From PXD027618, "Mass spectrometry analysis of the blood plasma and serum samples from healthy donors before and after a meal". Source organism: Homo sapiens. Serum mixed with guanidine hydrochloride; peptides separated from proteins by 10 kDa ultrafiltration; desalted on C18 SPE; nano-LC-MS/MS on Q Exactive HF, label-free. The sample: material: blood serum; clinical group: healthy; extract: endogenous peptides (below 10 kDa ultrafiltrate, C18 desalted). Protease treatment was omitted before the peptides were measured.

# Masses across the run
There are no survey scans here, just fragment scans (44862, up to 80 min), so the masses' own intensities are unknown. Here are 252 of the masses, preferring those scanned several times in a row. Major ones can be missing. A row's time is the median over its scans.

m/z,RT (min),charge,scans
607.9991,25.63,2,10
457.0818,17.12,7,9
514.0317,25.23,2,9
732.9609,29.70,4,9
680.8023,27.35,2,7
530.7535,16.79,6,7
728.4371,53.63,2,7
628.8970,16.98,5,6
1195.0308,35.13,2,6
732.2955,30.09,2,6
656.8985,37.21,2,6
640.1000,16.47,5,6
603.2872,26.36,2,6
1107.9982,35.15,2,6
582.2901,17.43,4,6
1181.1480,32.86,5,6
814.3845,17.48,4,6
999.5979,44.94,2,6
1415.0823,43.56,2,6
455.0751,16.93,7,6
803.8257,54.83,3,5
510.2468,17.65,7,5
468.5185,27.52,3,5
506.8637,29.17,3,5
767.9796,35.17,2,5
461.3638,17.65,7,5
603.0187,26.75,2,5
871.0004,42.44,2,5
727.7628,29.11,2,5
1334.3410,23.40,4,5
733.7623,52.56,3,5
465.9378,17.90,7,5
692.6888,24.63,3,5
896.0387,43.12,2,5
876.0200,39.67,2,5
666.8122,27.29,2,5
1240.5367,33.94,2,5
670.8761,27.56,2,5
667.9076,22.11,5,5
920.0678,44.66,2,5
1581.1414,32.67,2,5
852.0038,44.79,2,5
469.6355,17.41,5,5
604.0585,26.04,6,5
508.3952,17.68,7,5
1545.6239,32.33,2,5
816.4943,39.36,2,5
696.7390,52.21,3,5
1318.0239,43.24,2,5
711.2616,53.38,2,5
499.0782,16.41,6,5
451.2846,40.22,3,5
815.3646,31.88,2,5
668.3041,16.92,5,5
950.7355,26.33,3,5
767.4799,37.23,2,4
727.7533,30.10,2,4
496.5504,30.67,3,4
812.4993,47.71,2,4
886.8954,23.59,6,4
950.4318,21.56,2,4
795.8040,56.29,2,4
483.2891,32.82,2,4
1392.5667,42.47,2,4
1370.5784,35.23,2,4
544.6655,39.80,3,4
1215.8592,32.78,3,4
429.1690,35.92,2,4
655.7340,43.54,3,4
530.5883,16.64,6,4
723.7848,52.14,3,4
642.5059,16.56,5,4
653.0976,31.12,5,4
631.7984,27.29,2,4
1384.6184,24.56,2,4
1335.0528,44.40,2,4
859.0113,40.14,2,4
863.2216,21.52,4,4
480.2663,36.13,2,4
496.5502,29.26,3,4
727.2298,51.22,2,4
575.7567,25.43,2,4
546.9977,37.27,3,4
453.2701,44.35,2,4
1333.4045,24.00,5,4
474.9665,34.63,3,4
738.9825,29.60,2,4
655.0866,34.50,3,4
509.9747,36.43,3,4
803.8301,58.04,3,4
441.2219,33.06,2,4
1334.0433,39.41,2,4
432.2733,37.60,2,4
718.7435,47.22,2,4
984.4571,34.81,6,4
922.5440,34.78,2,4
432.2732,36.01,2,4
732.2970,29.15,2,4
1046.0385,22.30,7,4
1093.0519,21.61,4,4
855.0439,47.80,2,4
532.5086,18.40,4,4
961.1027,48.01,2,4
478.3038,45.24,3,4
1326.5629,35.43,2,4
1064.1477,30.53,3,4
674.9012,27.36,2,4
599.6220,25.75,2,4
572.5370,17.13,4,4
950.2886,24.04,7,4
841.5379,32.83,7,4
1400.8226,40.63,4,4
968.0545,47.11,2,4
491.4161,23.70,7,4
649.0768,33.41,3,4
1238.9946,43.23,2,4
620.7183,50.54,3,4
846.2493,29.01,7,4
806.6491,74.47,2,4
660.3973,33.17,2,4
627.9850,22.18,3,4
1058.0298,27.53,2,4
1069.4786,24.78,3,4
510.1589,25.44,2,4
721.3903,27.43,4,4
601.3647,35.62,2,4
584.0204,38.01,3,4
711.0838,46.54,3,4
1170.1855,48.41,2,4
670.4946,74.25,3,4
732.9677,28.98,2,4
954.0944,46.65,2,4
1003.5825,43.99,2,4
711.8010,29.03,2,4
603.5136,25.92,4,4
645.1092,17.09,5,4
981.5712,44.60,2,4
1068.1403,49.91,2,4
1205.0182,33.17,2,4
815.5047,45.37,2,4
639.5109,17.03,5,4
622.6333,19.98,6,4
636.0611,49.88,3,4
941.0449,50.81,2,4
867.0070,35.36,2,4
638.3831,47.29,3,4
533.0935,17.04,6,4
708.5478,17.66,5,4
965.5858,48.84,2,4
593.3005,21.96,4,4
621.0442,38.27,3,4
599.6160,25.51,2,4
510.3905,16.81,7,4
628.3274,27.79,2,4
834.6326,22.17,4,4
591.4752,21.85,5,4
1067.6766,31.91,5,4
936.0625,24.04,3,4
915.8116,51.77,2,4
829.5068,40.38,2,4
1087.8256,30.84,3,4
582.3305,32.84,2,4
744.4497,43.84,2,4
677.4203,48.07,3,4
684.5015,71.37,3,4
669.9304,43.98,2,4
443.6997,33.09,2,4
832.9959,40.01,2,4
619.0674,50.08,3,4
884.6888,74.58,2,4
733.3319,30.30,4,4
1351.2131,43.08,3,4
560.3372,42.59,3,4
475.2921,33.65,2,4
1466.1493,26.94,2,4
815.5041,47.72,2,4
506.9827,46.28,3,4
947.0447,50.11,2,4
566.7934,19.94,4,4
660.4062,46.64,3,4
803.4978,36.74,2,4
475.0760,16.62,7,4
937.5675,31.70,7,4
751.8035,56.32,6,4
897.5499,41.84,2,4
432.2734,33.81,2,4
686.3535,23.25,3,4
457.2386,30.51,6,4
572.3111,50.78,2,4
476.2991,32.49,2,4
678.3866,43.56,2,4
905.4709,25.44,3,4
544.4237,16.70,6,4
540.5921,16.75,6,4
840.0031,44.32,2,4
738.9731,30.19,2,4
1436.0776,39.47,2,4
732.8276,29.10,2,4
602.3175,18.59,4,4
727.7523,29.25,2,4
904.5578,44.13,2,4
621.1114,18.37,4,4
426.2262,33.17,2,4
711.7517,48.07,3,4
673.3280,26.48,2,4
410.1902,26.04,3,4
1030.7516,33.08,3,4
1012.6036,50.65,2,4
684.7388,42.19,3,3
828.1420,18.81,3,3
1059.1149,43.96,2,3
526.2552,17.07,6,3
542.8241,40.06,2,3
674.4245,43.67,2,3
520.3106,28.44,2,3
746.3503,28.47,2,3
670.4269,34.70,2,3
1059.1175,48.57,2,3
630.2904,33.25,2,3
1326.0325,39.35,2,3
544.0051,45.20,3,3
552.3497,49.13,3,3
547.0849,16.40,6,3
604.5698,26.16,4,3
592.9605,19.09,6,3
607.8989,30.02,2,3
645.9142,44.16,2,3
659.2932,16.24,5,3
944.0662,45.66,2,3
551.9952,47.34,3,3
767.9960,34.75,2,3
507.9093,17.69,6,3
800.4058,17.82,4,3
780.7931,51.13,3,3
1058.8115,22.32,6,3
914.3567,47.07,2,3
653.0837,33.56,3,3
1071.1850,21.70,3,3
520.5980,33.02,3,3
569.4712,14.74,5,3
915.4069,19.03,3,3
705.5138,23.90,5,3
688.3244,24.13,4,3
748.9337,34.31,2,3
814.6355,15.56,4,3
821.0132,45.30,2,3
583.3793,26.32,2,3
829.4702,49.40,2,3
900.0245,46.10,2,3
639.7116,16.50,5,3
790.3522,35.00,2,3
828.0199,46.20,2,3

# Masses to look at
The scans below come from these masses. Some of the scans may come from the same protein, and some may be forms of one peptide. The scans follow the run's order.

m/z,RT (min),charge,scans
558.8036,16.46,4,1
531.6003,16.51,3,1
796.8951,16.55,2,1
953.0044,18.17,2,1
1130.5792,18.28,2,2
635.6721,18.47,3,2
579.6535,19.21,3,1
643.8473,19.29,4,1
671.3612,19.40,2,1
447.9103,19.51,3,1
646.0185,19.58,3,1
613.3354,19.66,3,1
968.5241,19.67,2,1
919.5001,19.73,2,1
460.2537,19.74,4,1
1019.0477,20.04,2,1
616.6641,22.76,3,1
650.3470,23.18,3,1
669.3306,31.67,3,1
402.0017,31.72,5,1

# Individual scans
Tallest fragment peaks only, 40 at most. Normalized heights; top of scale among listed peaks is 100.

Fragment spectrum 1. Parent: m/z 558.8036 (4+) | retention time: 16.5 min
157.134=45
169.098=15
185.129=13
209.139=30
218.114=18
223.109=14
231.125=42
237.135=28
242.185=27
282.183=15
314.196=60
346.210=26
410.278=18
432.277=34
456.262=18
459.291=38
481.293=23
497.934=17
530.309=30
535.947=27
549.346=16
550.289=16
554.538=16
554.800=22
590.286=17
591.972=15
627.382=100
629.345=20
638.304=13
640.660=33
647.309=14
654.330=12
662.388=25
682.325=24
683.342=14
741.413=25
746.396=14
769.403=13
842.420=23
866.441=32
Ion assignments: 627.382 [y(6)] | 314.196 [y(6)^2] | 157.134 [a(2)] | 459.291 [y(4)] | 432.277 [b(4)-18] | 640.660 [y(17)^3] | 866.441 [b(8)] | 209.139 [internal HV-28] | 237.135 [internal HV] | 535.947 [b(14)^3] | 242.185 [internal LK] | 346.210 [y(3)] | 741.413 [y(7)] | 842.420 [y(15)^2] | 456.262 [y(12)^3] | 218.114 [y(2)] | 410.278 [internal PALK] | 497.934 [b(13)^3] | 554.538 [prec-17^4] | 549.346 [b(5)] | 282.183 [internal PAL] | 169.098 [internal PA] | 591.972 [b(16)^3] | 746.396 [b(13)^2] | 185.129 [b(2)]
Possible sequences:
#1 ALKHVSDDMKTHKNPALKAQ | very likely
From: Adenylyl cyclase-associated protein 1 (CAP1, Q01518)

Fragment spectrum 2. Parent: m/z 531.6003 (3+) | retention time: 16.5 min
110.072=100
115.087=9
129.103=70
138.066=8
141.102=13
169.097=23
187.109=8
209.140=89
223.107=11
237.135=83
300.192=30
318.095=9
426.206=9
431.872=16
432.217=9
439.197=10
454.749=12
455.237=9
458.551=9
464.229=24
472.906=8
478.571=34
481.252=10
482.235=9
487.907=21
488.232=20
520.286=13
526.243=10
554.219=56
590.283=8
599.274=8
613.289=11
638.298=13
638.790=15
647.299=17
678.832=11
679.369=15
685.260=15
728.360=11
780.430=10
Ion assignments: 110.072 [imm H] | 209.140 [a(2)] | 237.135 [b(2)] | 554.219 [b(5)] | 300.192 [y(3)] | 169.097 [internal PA] | 647.299 [b(11)^2] | 685.260 [b(6)] | 638.790 [b(11)-17^2] | 638.298 [b(11)-18^2] | 141.102 [internal PA-28] | 520.286 [y(9)^2] | 728.360 [y(13)^2] | 678.832 [y(12)^2] | 526.243 [b(9)^2] | 481.252 [internal THKN] | 780.430 [y(7)] | 439.197 [b(4)] | 318.095 [internal SDD] | 590.283 [b(10)^2] | 187.109 [internal VS]
Possible sequences:
#1 HVSDDMKTHKNPAL | near certain
From: Adenylyl cyclase-associated protein 1 (CAP1, Q01518)

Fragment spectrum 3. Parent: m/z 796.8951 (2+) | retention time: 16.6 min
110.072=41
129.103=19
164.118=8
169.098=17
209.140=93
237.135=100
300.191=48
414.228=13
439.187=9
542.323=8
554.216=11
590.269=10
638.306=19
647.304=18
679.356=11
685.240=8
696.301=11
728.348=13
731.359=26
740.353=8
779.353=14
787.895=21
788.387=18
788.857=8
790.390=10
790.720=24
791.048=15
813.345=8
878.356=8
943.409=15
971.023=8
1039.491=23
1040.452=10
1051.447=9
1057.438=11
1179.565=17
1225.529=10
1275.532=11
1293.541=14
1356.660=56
Same neutral mass as scan 2, in a different charge state and at about the same time. Shared peaks include that scan's b(2), b(4), b(5), b(10)^2, b(11)^2 and y(3).
Ion assignments: 237.135 [b(2)] | 209.140 [a(2)] | 1356.660 [y(12)] | 300.191 [y(3)] | 110.072 [imm H] | 731.359 [b(13)^2] | 787.895 [prec-18^2] | 638.306 [b(11)-18^2] | 647.304 [b(11)^2] | 788.387 [prec-17^2] | 1179.565 [b(10)] | 414.228 [y(4)] | 554.216 [b(5)] | 590.269 [b(10)^2] | 439.187 [b(4)] | 1051.447 [b(9)] | 542.323 [y(5)] | 813.345 [b(7)]
Possible sequences:
#1 HVSDDMKTHKNPAL | near certain
From: Adenylyl cyclase-associated protein 1 (CAP1, Q01518)

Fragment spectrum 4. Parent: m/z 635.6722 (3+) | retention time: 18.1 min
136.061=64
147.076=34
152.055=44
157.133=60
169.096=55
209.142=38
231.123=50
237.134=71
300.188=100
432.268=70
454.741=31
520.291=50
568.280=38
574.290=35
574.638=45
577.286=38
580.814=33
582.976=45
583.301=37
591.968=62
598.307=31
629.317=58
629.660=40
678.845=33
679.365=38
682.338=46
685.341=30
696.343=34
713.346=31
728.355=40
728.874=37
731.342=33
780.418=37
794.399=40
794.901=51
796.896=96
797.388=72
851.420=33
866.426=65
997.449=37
Relative to scan 2, the neutral mass is about 312.22 Da heavier. Recurring here: scan 2's y(3), y(7), y(9)^2, y(12)^2 and y(13)^2. Shifted by that mass, divided by the ion's charge: scan 2's b(5) to 866.426 (b(8) here), b(9)^2 to 682.338 (b(12)^2 here).
Ion assignments: 300.188 [y(3)] | 796.896 [y(14)^2] | 432.268 [b(4)-18] | 866.426 [b(8)] | 157.133 [a(2)] | 794.901 [b(14)-17^2] | 520.291 [y(9)^2] | 682.338 [b(12)^2] | 794.399 [b(14)-18^2] | 629.660 [prec-18^3] | 728.355 [y(13)^2] | 780.418 [y(7)] | 574.290 [y(15)^3] | 678.845 [y(12)^2]
Possible sequences:
#1 ALKHVSDDMKTHKNPAL | very likely
From: Adenylyl cyclase-associated protein 1 (CAP1, Q01518)

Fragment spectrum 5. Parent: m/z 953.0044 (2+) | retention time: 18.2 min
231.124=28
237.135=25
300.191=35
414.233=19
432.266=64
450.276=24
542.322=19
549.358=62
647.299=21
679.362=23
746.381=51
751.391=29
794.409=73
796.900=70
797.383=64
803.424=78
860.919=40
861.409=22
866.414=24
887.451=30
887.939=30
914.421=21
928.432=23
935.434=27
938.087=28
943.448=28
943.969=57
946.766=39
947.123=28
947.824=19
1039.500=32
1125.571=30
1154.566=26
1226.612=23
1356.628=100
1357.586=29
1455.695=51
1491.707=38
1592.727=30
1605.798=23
Relative to scan 2, this peptide measures about 312.22 Da heavier. The peaks in common include scan 2's y(3). Moved by the same mass, divided by the ion's charge: scan 2's b(2) to 549.358 (b(5) here), b(10)^2 to 746.381 (b(13)^2 here), b(11)^2 to 803.424 (b(14)^2 here).
Ion assignments: 1356.628 [y(12)] | 803.424 [b(14)^2] | 794.409 [b(14)-18^2] | 796.900 [y(14)^2] | 432.266 [b(4)-18] | 549.358 [b(5)] | 746.381 [b(13)^2] | 1455.695 [y(13)] | 300.191 [y(3)] | 1125.571 [b(10)] | 887.451 [b(16)^2] | 751.391 [b(7)] | 237.135 [internal HV] | 450.276 [b(4)] | 1226.612 [b(11)] | 1605.798 [b(14)] | 542.322 [y(5)] | 414.233 [y(4)]
Possible sequences:
#1 ALKHVSDDMKTHKNPAL | near certain
From: Adenylyl cyclase-associated protein 1 (CAP1, Q01518)

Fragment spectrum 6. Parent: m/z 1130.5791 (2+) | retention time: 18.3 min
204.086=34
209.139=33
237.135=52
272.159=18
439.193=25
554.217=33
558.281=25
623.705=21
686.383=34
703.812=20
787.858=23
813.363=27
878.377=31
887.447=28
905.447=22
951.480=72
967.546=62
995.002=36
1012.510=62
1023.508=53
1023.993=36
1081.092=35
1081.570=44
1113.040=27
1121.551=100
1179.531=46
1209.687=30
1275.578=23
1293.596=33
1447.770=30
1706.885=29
Compared with scan 2, the neutral mass is about 667.36 Da heavier. Recurring here: scan 2's b(2), b(4) and b(5). Moved by the same mass, divided by the ion's charge: scan 2's y(3) to 967.546 (y(10) here), y(12)^2 to 1012.510 (y(19)^2 here).
Ion assignments: 951.480 [b(17)^2] | 967.546 [y(10)] | 1012.510 [y(19)^2] | 1023.508 [b(19)^2] | 237.135 [b(2)] | 995.002 [b(18)^2] | 686.383 [y(7)] | 1293.596 [b(11)] | 209.139 [a(2)] | 554.217 [b(5)] | 1209.687 [y(12)] | 887.447 [b(16)^2] | 813.363 [b(7)] | 558.281 [y(6)] | 439.193 [b(4)] | 1275.578 [b(11)-18] | 272.159 [y(3)]
Possible sequences:
#1 HVSDDMKTHKNPALKAQSGPV | near certain
From: Adenylyl cyclase-associated protein 1 (CAP1, Q01518)

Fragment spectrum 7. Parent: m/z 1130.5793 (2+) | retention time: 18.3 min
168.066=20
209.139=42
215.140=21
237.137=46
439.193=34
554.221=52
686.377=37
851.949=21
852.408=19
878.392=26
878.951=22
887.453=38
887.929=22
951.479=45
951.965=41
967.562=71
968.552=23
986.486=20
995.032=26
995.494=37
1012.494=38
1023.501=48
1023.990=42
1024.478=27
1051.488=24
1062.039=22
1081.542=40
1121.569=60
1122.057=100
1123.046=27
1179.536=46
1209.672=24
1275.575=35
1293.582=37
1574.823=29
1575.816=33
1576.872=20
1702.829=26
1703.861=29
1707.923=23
Same precursor as scan 6 and at about the same time. The peaks in common include that scan's b(11), b(16)^2, b(17)^2, b(19)^2, y(7), y(10), y(12) and y(19)^2.
Ion assignments: 1122.057 [prec-17^2] | 967.562 [y(10)] | 1121.569 [prec-18^2] | 554.221 [b(5)] | 1023.501 [b(19)^2] | 1179.536 [b(10)] | 237.137 [b(2)] | 951.479 [b(17)^2] | 209.139 [a(2)] | 1012.494 [y(19)^2] | 887.453 [b(16)^2] | 1293.582 [b(11)] | 686.377 [y(7)] | 1275.575 [b(11)-18] | 439.193 [b(4)] | 1702.829 [b(15)] | 1209.672 [y(12)] | 878.951 [b(16)-17^2] | 1062.039 [y(20)^2] | 851.949 [b(15)^2] | 215.140 [y(2)] | 986.486 [b(18)-17^2]
Possible sequences:
#1 HVSDDMKTHKNPALKAQSGPV | near certain
From: Adenylyl cyclase-associated protein 1 (CAP1, Q01518)

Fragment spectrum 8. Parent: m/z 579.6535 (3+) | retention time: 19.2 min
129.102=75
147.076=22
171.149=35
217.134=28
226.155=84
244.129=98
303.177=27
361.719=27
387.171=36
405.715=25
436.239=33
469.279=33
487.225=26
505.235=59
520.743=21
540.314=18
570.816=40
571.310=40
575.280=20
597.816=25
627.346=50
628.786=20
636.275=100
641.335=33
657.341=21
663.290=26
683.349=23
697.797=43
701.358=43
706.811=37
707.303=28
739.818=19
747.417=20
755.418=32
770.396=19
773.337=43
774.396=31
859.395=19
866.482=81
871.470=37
Ion assignments: 244.129 [y(2)] | 866.482 [b(9)] | 627.346 [y(6)] | 871.470 [y(8)] | 469.279 [y(4)] | 641.335 [b(7)] | 436.239 [y(8)^2] | 147.076 [y(1)] | 747.417 [b(15)^2] | 540.314 [y(5)]
Possible sequences:
#1 SGPVRSGPKPFSAPKPQ | very likely
From: Adenylyl cyclase-associated protein 1 (CAP1, Q01518)
Probably co-isolated: SQRDLTHSDSESSLHMSDRQ [z=4] - 303.177 [y(2)] | 487.225 [b(4)] | 505.235 [y(4)] | 636.275 [y(5)] | 701.358 [b(6)] | 773.337 [y(6)]

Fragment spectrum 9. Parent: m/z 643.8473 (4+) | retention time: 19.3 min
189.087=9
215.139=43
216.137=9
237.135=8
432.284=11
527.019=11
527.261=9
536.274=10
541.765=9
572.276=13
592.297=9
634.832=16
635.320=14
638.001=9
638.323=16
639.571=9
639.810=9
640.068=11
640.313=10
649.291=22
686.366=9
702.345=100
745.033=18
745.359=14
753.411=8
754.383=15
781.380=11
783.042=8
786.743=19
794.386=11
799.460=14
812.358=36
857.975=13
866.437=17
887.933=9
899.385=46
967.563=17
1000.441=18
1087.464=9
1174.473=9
Against scan 7, the neutral mass is about 312.22 Da heavier. The peaks in common include that scan's y(2) and y(10). Moved by the same mass: scan 7's b(5) to 866.437 (b(8) here).
Ion assignments: 215.139 [y(2)] | 786.743 [b(22)^3] | 866.437 [b(8)] | 967.563 [y(10)] | 799.460 [y(8)]
Possible sequences:
#1 ALKHVSDDMKTHKNPALKAQSGPV | toss-up
From: Adenylyl cyclase-associated protein 1 (CAP1, Q01518), if the peptide is right

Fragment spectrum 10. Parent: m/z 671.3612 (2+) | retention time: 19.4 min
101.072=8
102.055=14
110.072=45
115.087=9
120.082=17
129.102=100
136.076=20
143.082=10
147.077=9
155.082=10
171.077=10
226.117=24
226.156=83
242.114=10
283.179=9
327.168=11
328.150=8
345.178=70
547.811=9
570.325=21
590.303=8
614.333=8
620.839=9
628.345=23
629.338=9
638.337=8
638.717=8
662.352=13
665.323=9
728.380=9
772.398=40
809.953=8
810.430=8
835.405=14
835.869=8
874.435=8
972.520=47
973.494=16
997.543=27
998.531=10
Ion assignments: 345.178 [y(3)] | 972.520 [y(9)] | 772.398 [b(8)] | 997.543 [b(10)] | 628.345 [internal PKPFSA] | 570.325 [y(5)] | 120.082 [imm F] | 102.055 [y(1)-18] | 662.352 [prec-18^2] | 327.168 [y(3)-18] | 242.114 [b(3)] | 728.380 [y(7)] | 283.179 [internal GPK] | 547.811 [b(11)^2] | 328.150 [y(3)-17] | 101.072 [imm Q] | 614.333 [b(6)]
Possible sequences:
#1 SGPKPFSAPKPQT | near certain
From: Adenylyl cyclase-associated protein 1 (CAP1, Q01518)

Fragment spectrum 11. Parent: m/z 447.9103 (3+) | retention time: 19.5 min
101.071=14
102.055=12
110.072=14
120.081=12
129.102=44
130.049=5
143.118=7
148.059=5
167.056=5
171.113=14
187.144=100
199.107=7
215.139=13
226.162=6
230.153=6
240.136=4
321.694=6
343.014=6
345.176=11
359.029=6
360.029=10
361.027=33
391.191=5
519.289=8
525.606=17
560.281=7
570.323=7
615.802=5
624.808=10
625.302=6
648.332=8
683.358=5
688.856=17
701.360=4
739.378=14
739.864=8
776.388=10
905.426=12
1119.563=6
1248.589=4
Ion assignments: 101.071 [imm Q] | 120.081 [imm F] | 102.055 [y(1)-18] | 345.176 [y(3)] | 570.323 [y(5)] | 683.358 [b(7)-18] | 701.360 [b(7)]
Possible sequences:
#1 SGPKPFSAPKPQT | very likely
From: Adenylyl cyclase-associated protein 1 (CAP1, Q01518)
Probably co-isolated: TLPTKETIEQEKRSE [z=4] - 148.059 [y(1)] | 215.139 [b(2)] | 391.191 [y(3)] | 519.289 [y(4)] | 648.332 [y(5)] | 776.388 [y(6)] | 1119.563 [y(9)]

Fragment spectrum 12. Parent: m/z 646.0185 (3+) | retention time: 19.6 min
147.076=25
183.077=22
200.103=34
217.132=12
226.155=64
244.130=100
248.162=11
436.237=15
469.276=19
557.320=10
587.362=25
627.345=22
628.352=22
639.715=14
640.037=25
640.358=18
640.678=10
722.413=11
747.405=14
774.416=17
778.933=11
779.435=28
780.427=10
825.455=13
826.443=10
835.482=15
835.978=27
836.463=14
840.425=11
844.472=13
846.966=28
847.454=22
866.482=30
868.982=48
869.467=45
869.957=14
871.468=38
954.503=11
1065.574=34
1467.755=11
Relative to scan 8, the neutral mass is about 199.10 Da heavier. Recurring here: scan 8's y(1), y(2), y(4), y(6), y(8) and y(8)^2. Moved by the same mass, divided by the ion's charge: scan 8's b(7) to 840.425 (b(9) here), b(9) to 1065.574 (b(11) here), b(15)^2 to 846.966 (b(17)^2 here).
Ion assignments: 244.130 [y(2)] | 226.155 [internal PK] | 868.982 [y(17)^2] | 871.468 [y(8)] | 1065.574 [b(11)] | 200.103 [b(2)] | 846.966 [b(17)^2] | 147.076 [y(1)] | 627.345 [y(6)] | 183.077 [b(2)-17] | 469.276 [y(4)] | 774.416 [y(7)] | 436.237 [y(8)^2] | 825.455 [y(16)^2] | 840.425 [b(9)] | 1467.755 [b(15)]
Possible sequences:
#1 AQSGPVRSGPKPFSAPKPQ | near certain
From: Adenylyl cyclase-associated protein 1 (CAP1, Q01518)

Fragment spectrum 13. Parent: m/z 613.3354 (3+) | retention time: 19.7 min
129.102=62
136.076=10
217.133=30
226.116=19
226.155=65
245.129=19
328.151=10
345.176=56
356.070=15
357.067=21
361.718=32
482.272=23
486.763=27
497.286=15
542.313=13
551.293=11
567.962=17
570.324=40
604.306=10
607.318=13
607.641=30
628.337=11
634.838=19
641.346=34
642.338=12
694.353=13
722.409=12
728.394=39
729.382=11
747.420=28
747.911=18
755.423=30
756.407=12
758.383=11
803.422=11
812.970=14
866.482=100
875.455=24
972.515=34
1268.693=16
Relative to scan 8, this peptide measures about 101.05 Da heavier. Recurring here: scan 8's b(7), b(9) and b(15)^2. Shifted by that mass, divided by the ion's charge: that scan's y(2) to 345.176 (y(3) here), y(4) to 570.324 (y(5) here), y(6) to 728.394 (y(7) here), y(8) to 972.515 (y(9) here), y(8)^2 to 486.763 (y(9)^2 here).
Ion assignments: 866.482 [b(9)] | 226.155 [internal PK] | 345.176 [y(3)] | 570.324 [y(5)] | 728.394 [y(7)] | 972.515 [y(9)] | 641.346 [b(7)] | 217.133 [internal PF-28] | 747.420 [b(15)^2] | 486.763 [y(9)^2] | 875.455 [y(8)] | 482.272 [b(10)^2] | 245.129 [internal PF] | 634.838 [b(13)^2] | 1268.693 [b(13)] | 497.286 [b(5)] | 328.151 [y(3)-17]
Possible sequences:
#1 SGPVRSGPKPFSAPKPQT | very likely
From: Adenylyl cyclase-associated protein 1 (CAP1, Q01518)

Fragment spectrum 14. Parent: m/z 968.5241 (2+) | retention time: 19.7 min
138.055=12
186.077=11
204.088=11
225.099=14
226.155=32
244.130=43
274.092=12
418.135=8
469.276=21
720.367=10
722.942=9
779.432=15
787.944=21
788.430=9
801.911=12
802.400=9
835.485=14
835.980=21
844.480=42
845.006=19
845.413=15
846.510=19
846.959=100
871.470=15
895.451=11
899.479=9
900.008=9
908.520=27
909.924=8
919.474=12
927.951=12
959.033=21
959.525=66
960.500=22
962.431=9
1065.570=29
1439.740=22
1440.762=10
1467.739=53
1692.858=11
The same neutral mass as scan 12, in a different charge state and at about the same time. Recurring here: scan 12's b(11), b(17)^2, y(2), y(4) and y(8).
Ion assignments: 846.959 [b(17)^2] | 959.525 [prec-18^2] | 244.130 [y(2)] | 1065.570 [b(11)] | 469.276 [y(4)] | 787.944 [y(15)-18^2] | 871.470 [y(8)] | 919.474 [b(10)-18] | 788.430 [y(15)-17^2]
Possible sequences:
#1 AQSGPVRSGPKPFSAPKPQ | toss-up
From: Adenylyl cyclase-associated protein 1 (CAP1, Q01518), if the peptide is right

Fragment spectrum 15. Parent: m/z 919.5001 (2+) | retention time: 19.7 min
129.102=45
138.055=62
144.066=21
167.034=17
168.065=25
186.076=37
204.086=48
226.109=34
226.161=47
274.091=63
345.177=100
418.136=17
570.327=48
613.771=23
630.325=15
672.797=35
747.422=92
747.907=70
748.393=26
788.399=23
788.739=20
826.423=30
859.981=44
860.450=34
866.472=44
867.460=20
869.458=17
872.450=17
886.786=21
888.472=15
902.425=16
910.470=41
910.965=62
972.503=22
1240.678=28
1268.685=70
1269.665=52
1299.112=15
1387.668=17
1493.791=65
The same neutral mass as scan 13, in a different charge state and at about the same time. Shared peaks include that scan's b(9), b(13), b(15)^2, y(3), y(5) and y(9).
Ion assignments: 345.177 [y(3)] | 747.422 [b(15)^2] | 1268.685 [b(13)] | 570.327 [y(5)] | 859.981 [b(17)^2] | 866.472 [b(9)] | 1240.678 [a(13)] | 972.503 [y(9)] | 867.460 [y(17)-17^2]
Possible sequences:
#1 SGPVRSGPKPFSAPKPQT | toss-up
From: Adenylyl cyclase-associated protein 1 (CAP1, Q01518), if the peptide is right

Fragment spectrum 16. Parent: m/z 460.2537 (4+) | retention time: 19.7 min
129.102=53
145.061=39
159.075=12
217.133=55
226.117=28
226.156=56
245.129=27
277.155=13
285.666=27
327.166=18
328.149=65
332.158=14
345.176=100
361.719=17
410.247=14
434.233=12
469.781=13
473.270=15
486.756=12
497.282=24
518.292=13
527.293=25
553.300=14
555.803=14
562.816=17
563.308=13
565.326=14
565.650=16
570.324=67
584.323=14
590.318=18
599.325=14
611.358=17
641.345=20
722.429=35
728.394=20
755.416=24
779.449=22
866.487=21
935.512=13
The same neutral mass as scan 13, at another charge and at about the same time. Shared peaks include scan 13's b(5), b(7), b(9), y(3), y(5), y(7) and y(9)^2.
Ion assignments: 345.176 [y(3)] | 570.324 [y(5)] | 328.149 [y(3)-17] | 226.156 [internal PK] | 217.133 [internal PF-28] | 145.061 [b(2)] | 226.117 [internal PQ] | 245.129 [internal PF] | 285.666 [y(5)^2] | 497.282 [b(5)] | 866.487 [b(9)] | 728.394 [y(7)] | 641.345 [b(7)] | 590.318 [b(12)-18^2] | 327.166 [y(3)-18] | 473.270 [y(4)] | 332.158 [internal PFS] | 584.323 [b(6)] | 553.300 [y(5)-17] | 599.325 [b(12)^2] | 555.803 [b(11)^2] | 565.326 [y(16)^3] | 277.155 [y(5)-17^2] | 486.756 [y(9)^2] | 159.075 [internal SA]
Possible sequences:
#1 SGPVRSGPKPFSAPKPQT | near certain
From: Adenylyl cyclase-associated protein 1 (CAP1, Q01518)

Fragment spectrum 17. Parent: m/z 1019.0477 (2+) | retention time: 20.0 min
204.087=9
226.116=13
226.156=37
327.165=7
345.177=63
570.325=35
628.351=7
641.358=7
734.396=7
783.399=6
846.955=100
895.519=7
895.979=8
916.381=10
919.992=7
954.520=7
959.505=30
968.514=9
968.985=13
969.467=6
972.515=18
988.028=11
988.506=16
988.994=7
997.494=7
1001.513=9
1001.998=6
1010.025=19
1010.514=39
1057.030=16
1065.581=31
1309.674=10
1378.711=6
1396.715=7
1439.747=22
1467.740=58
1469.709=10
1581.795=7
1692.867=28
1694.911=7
Compared with scan 12, the neutral mass is about 101.05 Da heavier. The peaks in common include that scan's b(11) and b(17)^2. Shifted by that mass: that scan's y(2) to 345.177 (y(3) here), y(4) to 570.325 (y(5) here), y(8) to 972.515 (y(9) here).
Ion assignments: 846.955 [b(17)^2] | 345.177 [y(3)] | 1010.514 [prec-17^2] | 226.156 [internal PK] | 570.325 [y(5)] | 1065.581 [b(11)] | 959.505 [b(19)^2] | 1010.025 [prec-18^2] | 972.515 [y(9)] | 226.116 [internal PQ] | 954.520 [y(9)-18] | 734.396 [b(15)^2] | 327.165 [y(3)-18] | 1396.715 [b(14)] | 641.358 [y(6)] | 1378.711 [b(14)-18] | 783.399 [b(8)]
Possible sequences:
#1 AQSGPVRSGPKPFSAPKPQT | very likely
From: Adenylyl cyclase-associated protein 1 (CAP1, Q01518)

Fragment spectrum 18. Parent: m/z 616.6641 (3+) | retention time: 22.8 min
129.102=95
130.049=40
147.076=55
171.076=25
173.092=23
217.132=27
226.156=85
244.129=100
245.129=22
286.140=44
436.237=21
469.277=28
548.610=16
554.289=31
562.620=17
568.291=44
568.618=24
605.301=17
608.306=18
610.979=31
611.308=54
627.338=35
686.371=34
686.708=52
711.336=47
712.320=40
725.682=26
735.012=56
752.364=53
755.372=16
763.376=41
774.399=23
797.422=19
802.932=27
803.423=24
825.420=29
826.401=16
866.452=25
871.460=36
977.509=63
Relative to scan 12, the neutral mass is about 88.06 Da lighter. Recurring here: scan 12's y(1), y(2), y(4), y(6), y(8) and y(8)^2. Shifted by that mass, divided by the ion's charge: that scan's b(9) to 752.364 (b(8) here), b(11) to 977.509 (b(10) here), b(17)^2 to 802.932 (b(16)^2 here).
Ion assignments: 244.129 [y(2)] | 977.509 [b(10)] | 147.076 [y(1)] | 611.308 [prec-17^3 13C] | 752.364 [b(8)] | 130.049 [y(1)-17] | 871.460 [y(8)] | 627.338 [y(6)] | 610.979 [prec-17^3] | 469.277 [y(4)] | 802.932 [b(16)^2] | 171.076 [a(2)] | 436.237 [y(8)^2] | 608.306 [b(6)]
Possible sequences:
#1 [Gln->pyro-Glu]-QSGPVRSGPKPFSAPKPQ | very likely
From: Adenylyl cyclase-associated protein 1 (CAP1, Q01518)

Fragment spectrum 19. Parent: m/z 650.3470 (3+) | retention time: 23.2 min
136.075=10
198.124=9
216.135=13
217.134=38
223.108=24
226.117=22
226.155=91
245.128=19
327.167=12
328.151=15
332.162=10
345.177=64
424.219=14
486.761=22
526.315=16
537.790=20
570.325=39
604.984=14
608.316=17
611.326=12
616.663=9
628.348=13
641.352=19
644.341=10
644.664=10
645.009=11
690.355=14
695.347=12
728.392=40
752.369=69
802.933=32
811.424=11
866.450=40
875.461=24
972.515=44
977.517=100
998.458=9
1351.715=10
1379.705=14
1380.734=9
Relative to scan 18, this peptide measures about 101.05 Da heavier. Recurring here: that scan's b(6), b(8), b(10) and b(16)^2. Shifted by that mass, divided by the ion's charge: that scan's y(2) to 345.177 (y(3) here), y(4) to 570.325 (y(5) here), y(6) to 728.392 (y(7) here), y(8) to 972.515 (y(9) here), y(8)^2 to 486.761 (y(9)^2 here).
Ion assignments: 977.517 [b(10)] | 226.155 [internal PK] | 752.369 [b(8)] | 345.177 [y(3)] | 972.515 [y(9)] | 728.392 [y(7)] | 570.325 [y(5)] | 217.134 [internal PF-28] | 802.933 [b(16)^2] | 875.461 [y(8)] | 486.761 [y(9)^2] | 226.117 [internal PQ] | 537.790 [b(11)^2] | 245.128 [internal PF] | 608.316 [b(6)] | 328.151 [y(3)-17] | 690.355 [b(14)^2] | 1379.705 [b(14)] | 628.348 [internal PKPFSA] | 611.326 [b(12)^2] | 695.347 [b(7)] | 327.167 [y(3)-18] | 644.341 [prec-18^3] | 644.664 [prec-17^3] | 1351.715 [a(14)] | 332.162 [internal PFS] | 198.124 [internal PQ-28]
Possible sequences:
#1 [Gln->pyro-Glu]-QSGPVRSGPKPFSAPKPQT | near certain
From: Adenylyl cyclase-associated protein 1 (CAP1, Q01518)

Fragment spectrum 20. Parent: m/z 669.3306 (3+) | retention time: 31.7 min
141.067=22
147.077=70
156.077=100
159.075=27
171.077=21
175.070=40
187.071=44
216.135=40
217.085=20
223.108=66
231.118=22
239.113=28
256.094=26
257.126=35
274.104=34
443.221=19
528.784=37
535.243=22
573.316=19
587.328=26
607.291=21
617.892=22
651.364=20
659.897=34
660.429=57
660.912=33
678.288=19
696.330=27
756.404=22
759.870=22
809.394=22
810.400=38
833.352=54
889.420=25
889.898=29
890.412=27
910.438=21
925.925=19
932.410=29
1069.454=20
Ion assignments: 156.077 [y(1)] | 833.352 [y(7)] | 187.071 [b(2)] | 810.400 [y(14)^2] | 528.784 [b(10)-18^2] | 257.126 [y(2)] | 274.104 [b(3)] | 932.410 [y(8)] | 239.113 [y(2)-18] | 696.330 [b(7)] | 159.075 [a(2)] | 587.328 [b(11)^2] | 256.094 [b(3)-18] | 535.243 [y(9)^2] | 759.870 [y(13)^2] | 607.291 [b(6)-18] | 1069.454 [y(9)]
Possible sequences:
#1 GESITHALKHVSDDMKTH | near certain
From: Adenylyl cyclase-associated protein 1 (CAP1, Q01518)

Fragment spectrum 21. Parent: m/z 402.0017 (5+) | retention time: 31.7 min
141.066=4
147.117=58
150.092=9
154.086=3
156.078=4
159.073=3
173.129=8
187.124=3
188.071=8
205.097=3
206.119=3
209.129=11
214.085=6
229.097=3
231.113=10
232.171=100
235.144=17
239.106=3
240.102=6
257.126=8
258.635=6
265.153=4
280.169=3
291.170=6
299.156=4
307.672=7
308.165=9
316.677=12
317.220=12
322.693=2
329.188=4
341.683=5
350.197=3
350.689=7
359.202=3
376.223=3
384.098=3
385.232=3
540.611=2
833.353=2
Same neutral mass as scan 20, in a different charge state and at about the same time. Recurring here: that scan's y(1), y(2) and y(7).
Ion assignments: 257.126 [y(2)] | 258.635 [y(4)^2] | 156.078 [y(1)] | 540.611 [y(14)^3] | 833.353 [y(7)]
Possible sequences:
#1 GESITHALKHVSDDMKTH | very likely
From: Adenylyl cyclase-associated protein 1 (CAP1, Q01518)

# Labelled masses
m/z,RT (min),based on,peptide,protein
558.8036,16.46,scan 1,ALKHVSDDMKTHKNPALKAQ,CAP1
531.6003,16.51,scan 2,HVSDDMKTHKNPAL,CAP1
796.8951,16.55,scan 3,HVSDDMKTHKNPAL,CAP1
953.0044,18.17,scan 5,ALKHVSDDMKTHKNPAL,CAP1
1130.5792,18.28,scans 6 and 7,HVSDDMKTHKNPALKAQSGPV,CAP1
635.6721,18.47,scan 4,ALKHVSDDMKTHKNPAL,CAP1
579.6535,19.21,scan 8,SGPVRSGPKPFSAPKPQ,CAP1
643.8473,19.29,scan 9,ALKHVSDDMKTHKNPALKAQSGPV (uncertain),"CAP1, if the peptide is right"
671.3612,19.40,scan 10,SGPKPFSAPKPQT,CAP1
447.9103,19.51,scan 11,SGPKPFSAPKPQT,CAP1
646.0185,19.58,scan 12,AQSGPVRSGPKPFSAPKPQ,CAP1
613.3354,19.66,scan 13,SGPVRSGPKPFSAPKPQT,CAP1
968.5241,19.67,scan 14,AQSGPVRSGPKPFSAPKPQ (uncertain),"CAP1, if the peptide is right"
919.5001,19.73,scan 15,SGPVRSGPKPFSAPKPQT (uncertain),"CAP1, if the peptide is right"
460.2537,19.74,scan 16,SGPVRSGPKPFSAPKPQT,CAP1
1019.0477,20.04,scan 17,AQSGPVRSGPKPFSAPKPQT,CAP1
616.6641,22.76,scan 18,[Gln->pyro-Glu]-QSGPVRSGPKPFSAPKPQ,CAP1
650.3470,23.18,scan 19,[Gln->pyro-Glu]-QSGPVRSGPKPFSAPKPQT,CAP1
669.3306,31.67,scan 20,GESITHALKHVSDDMKTH,CAP1
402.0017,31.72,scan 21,GESITHALKHVSDDMKTH,CAP1

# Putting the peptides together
- Scans 1, 2, 3, 4, 5, 6, 7, 8, 10, 11, 12, 13, 16, 17, 18, 19, 20 and 21: 12 peptides of Adenylyl cyclase-associated protein 1 (CAP1, Q01518). These scans cover residues 264-307 of its 475 residues. Scans 9, 14 and 15 may belong here too.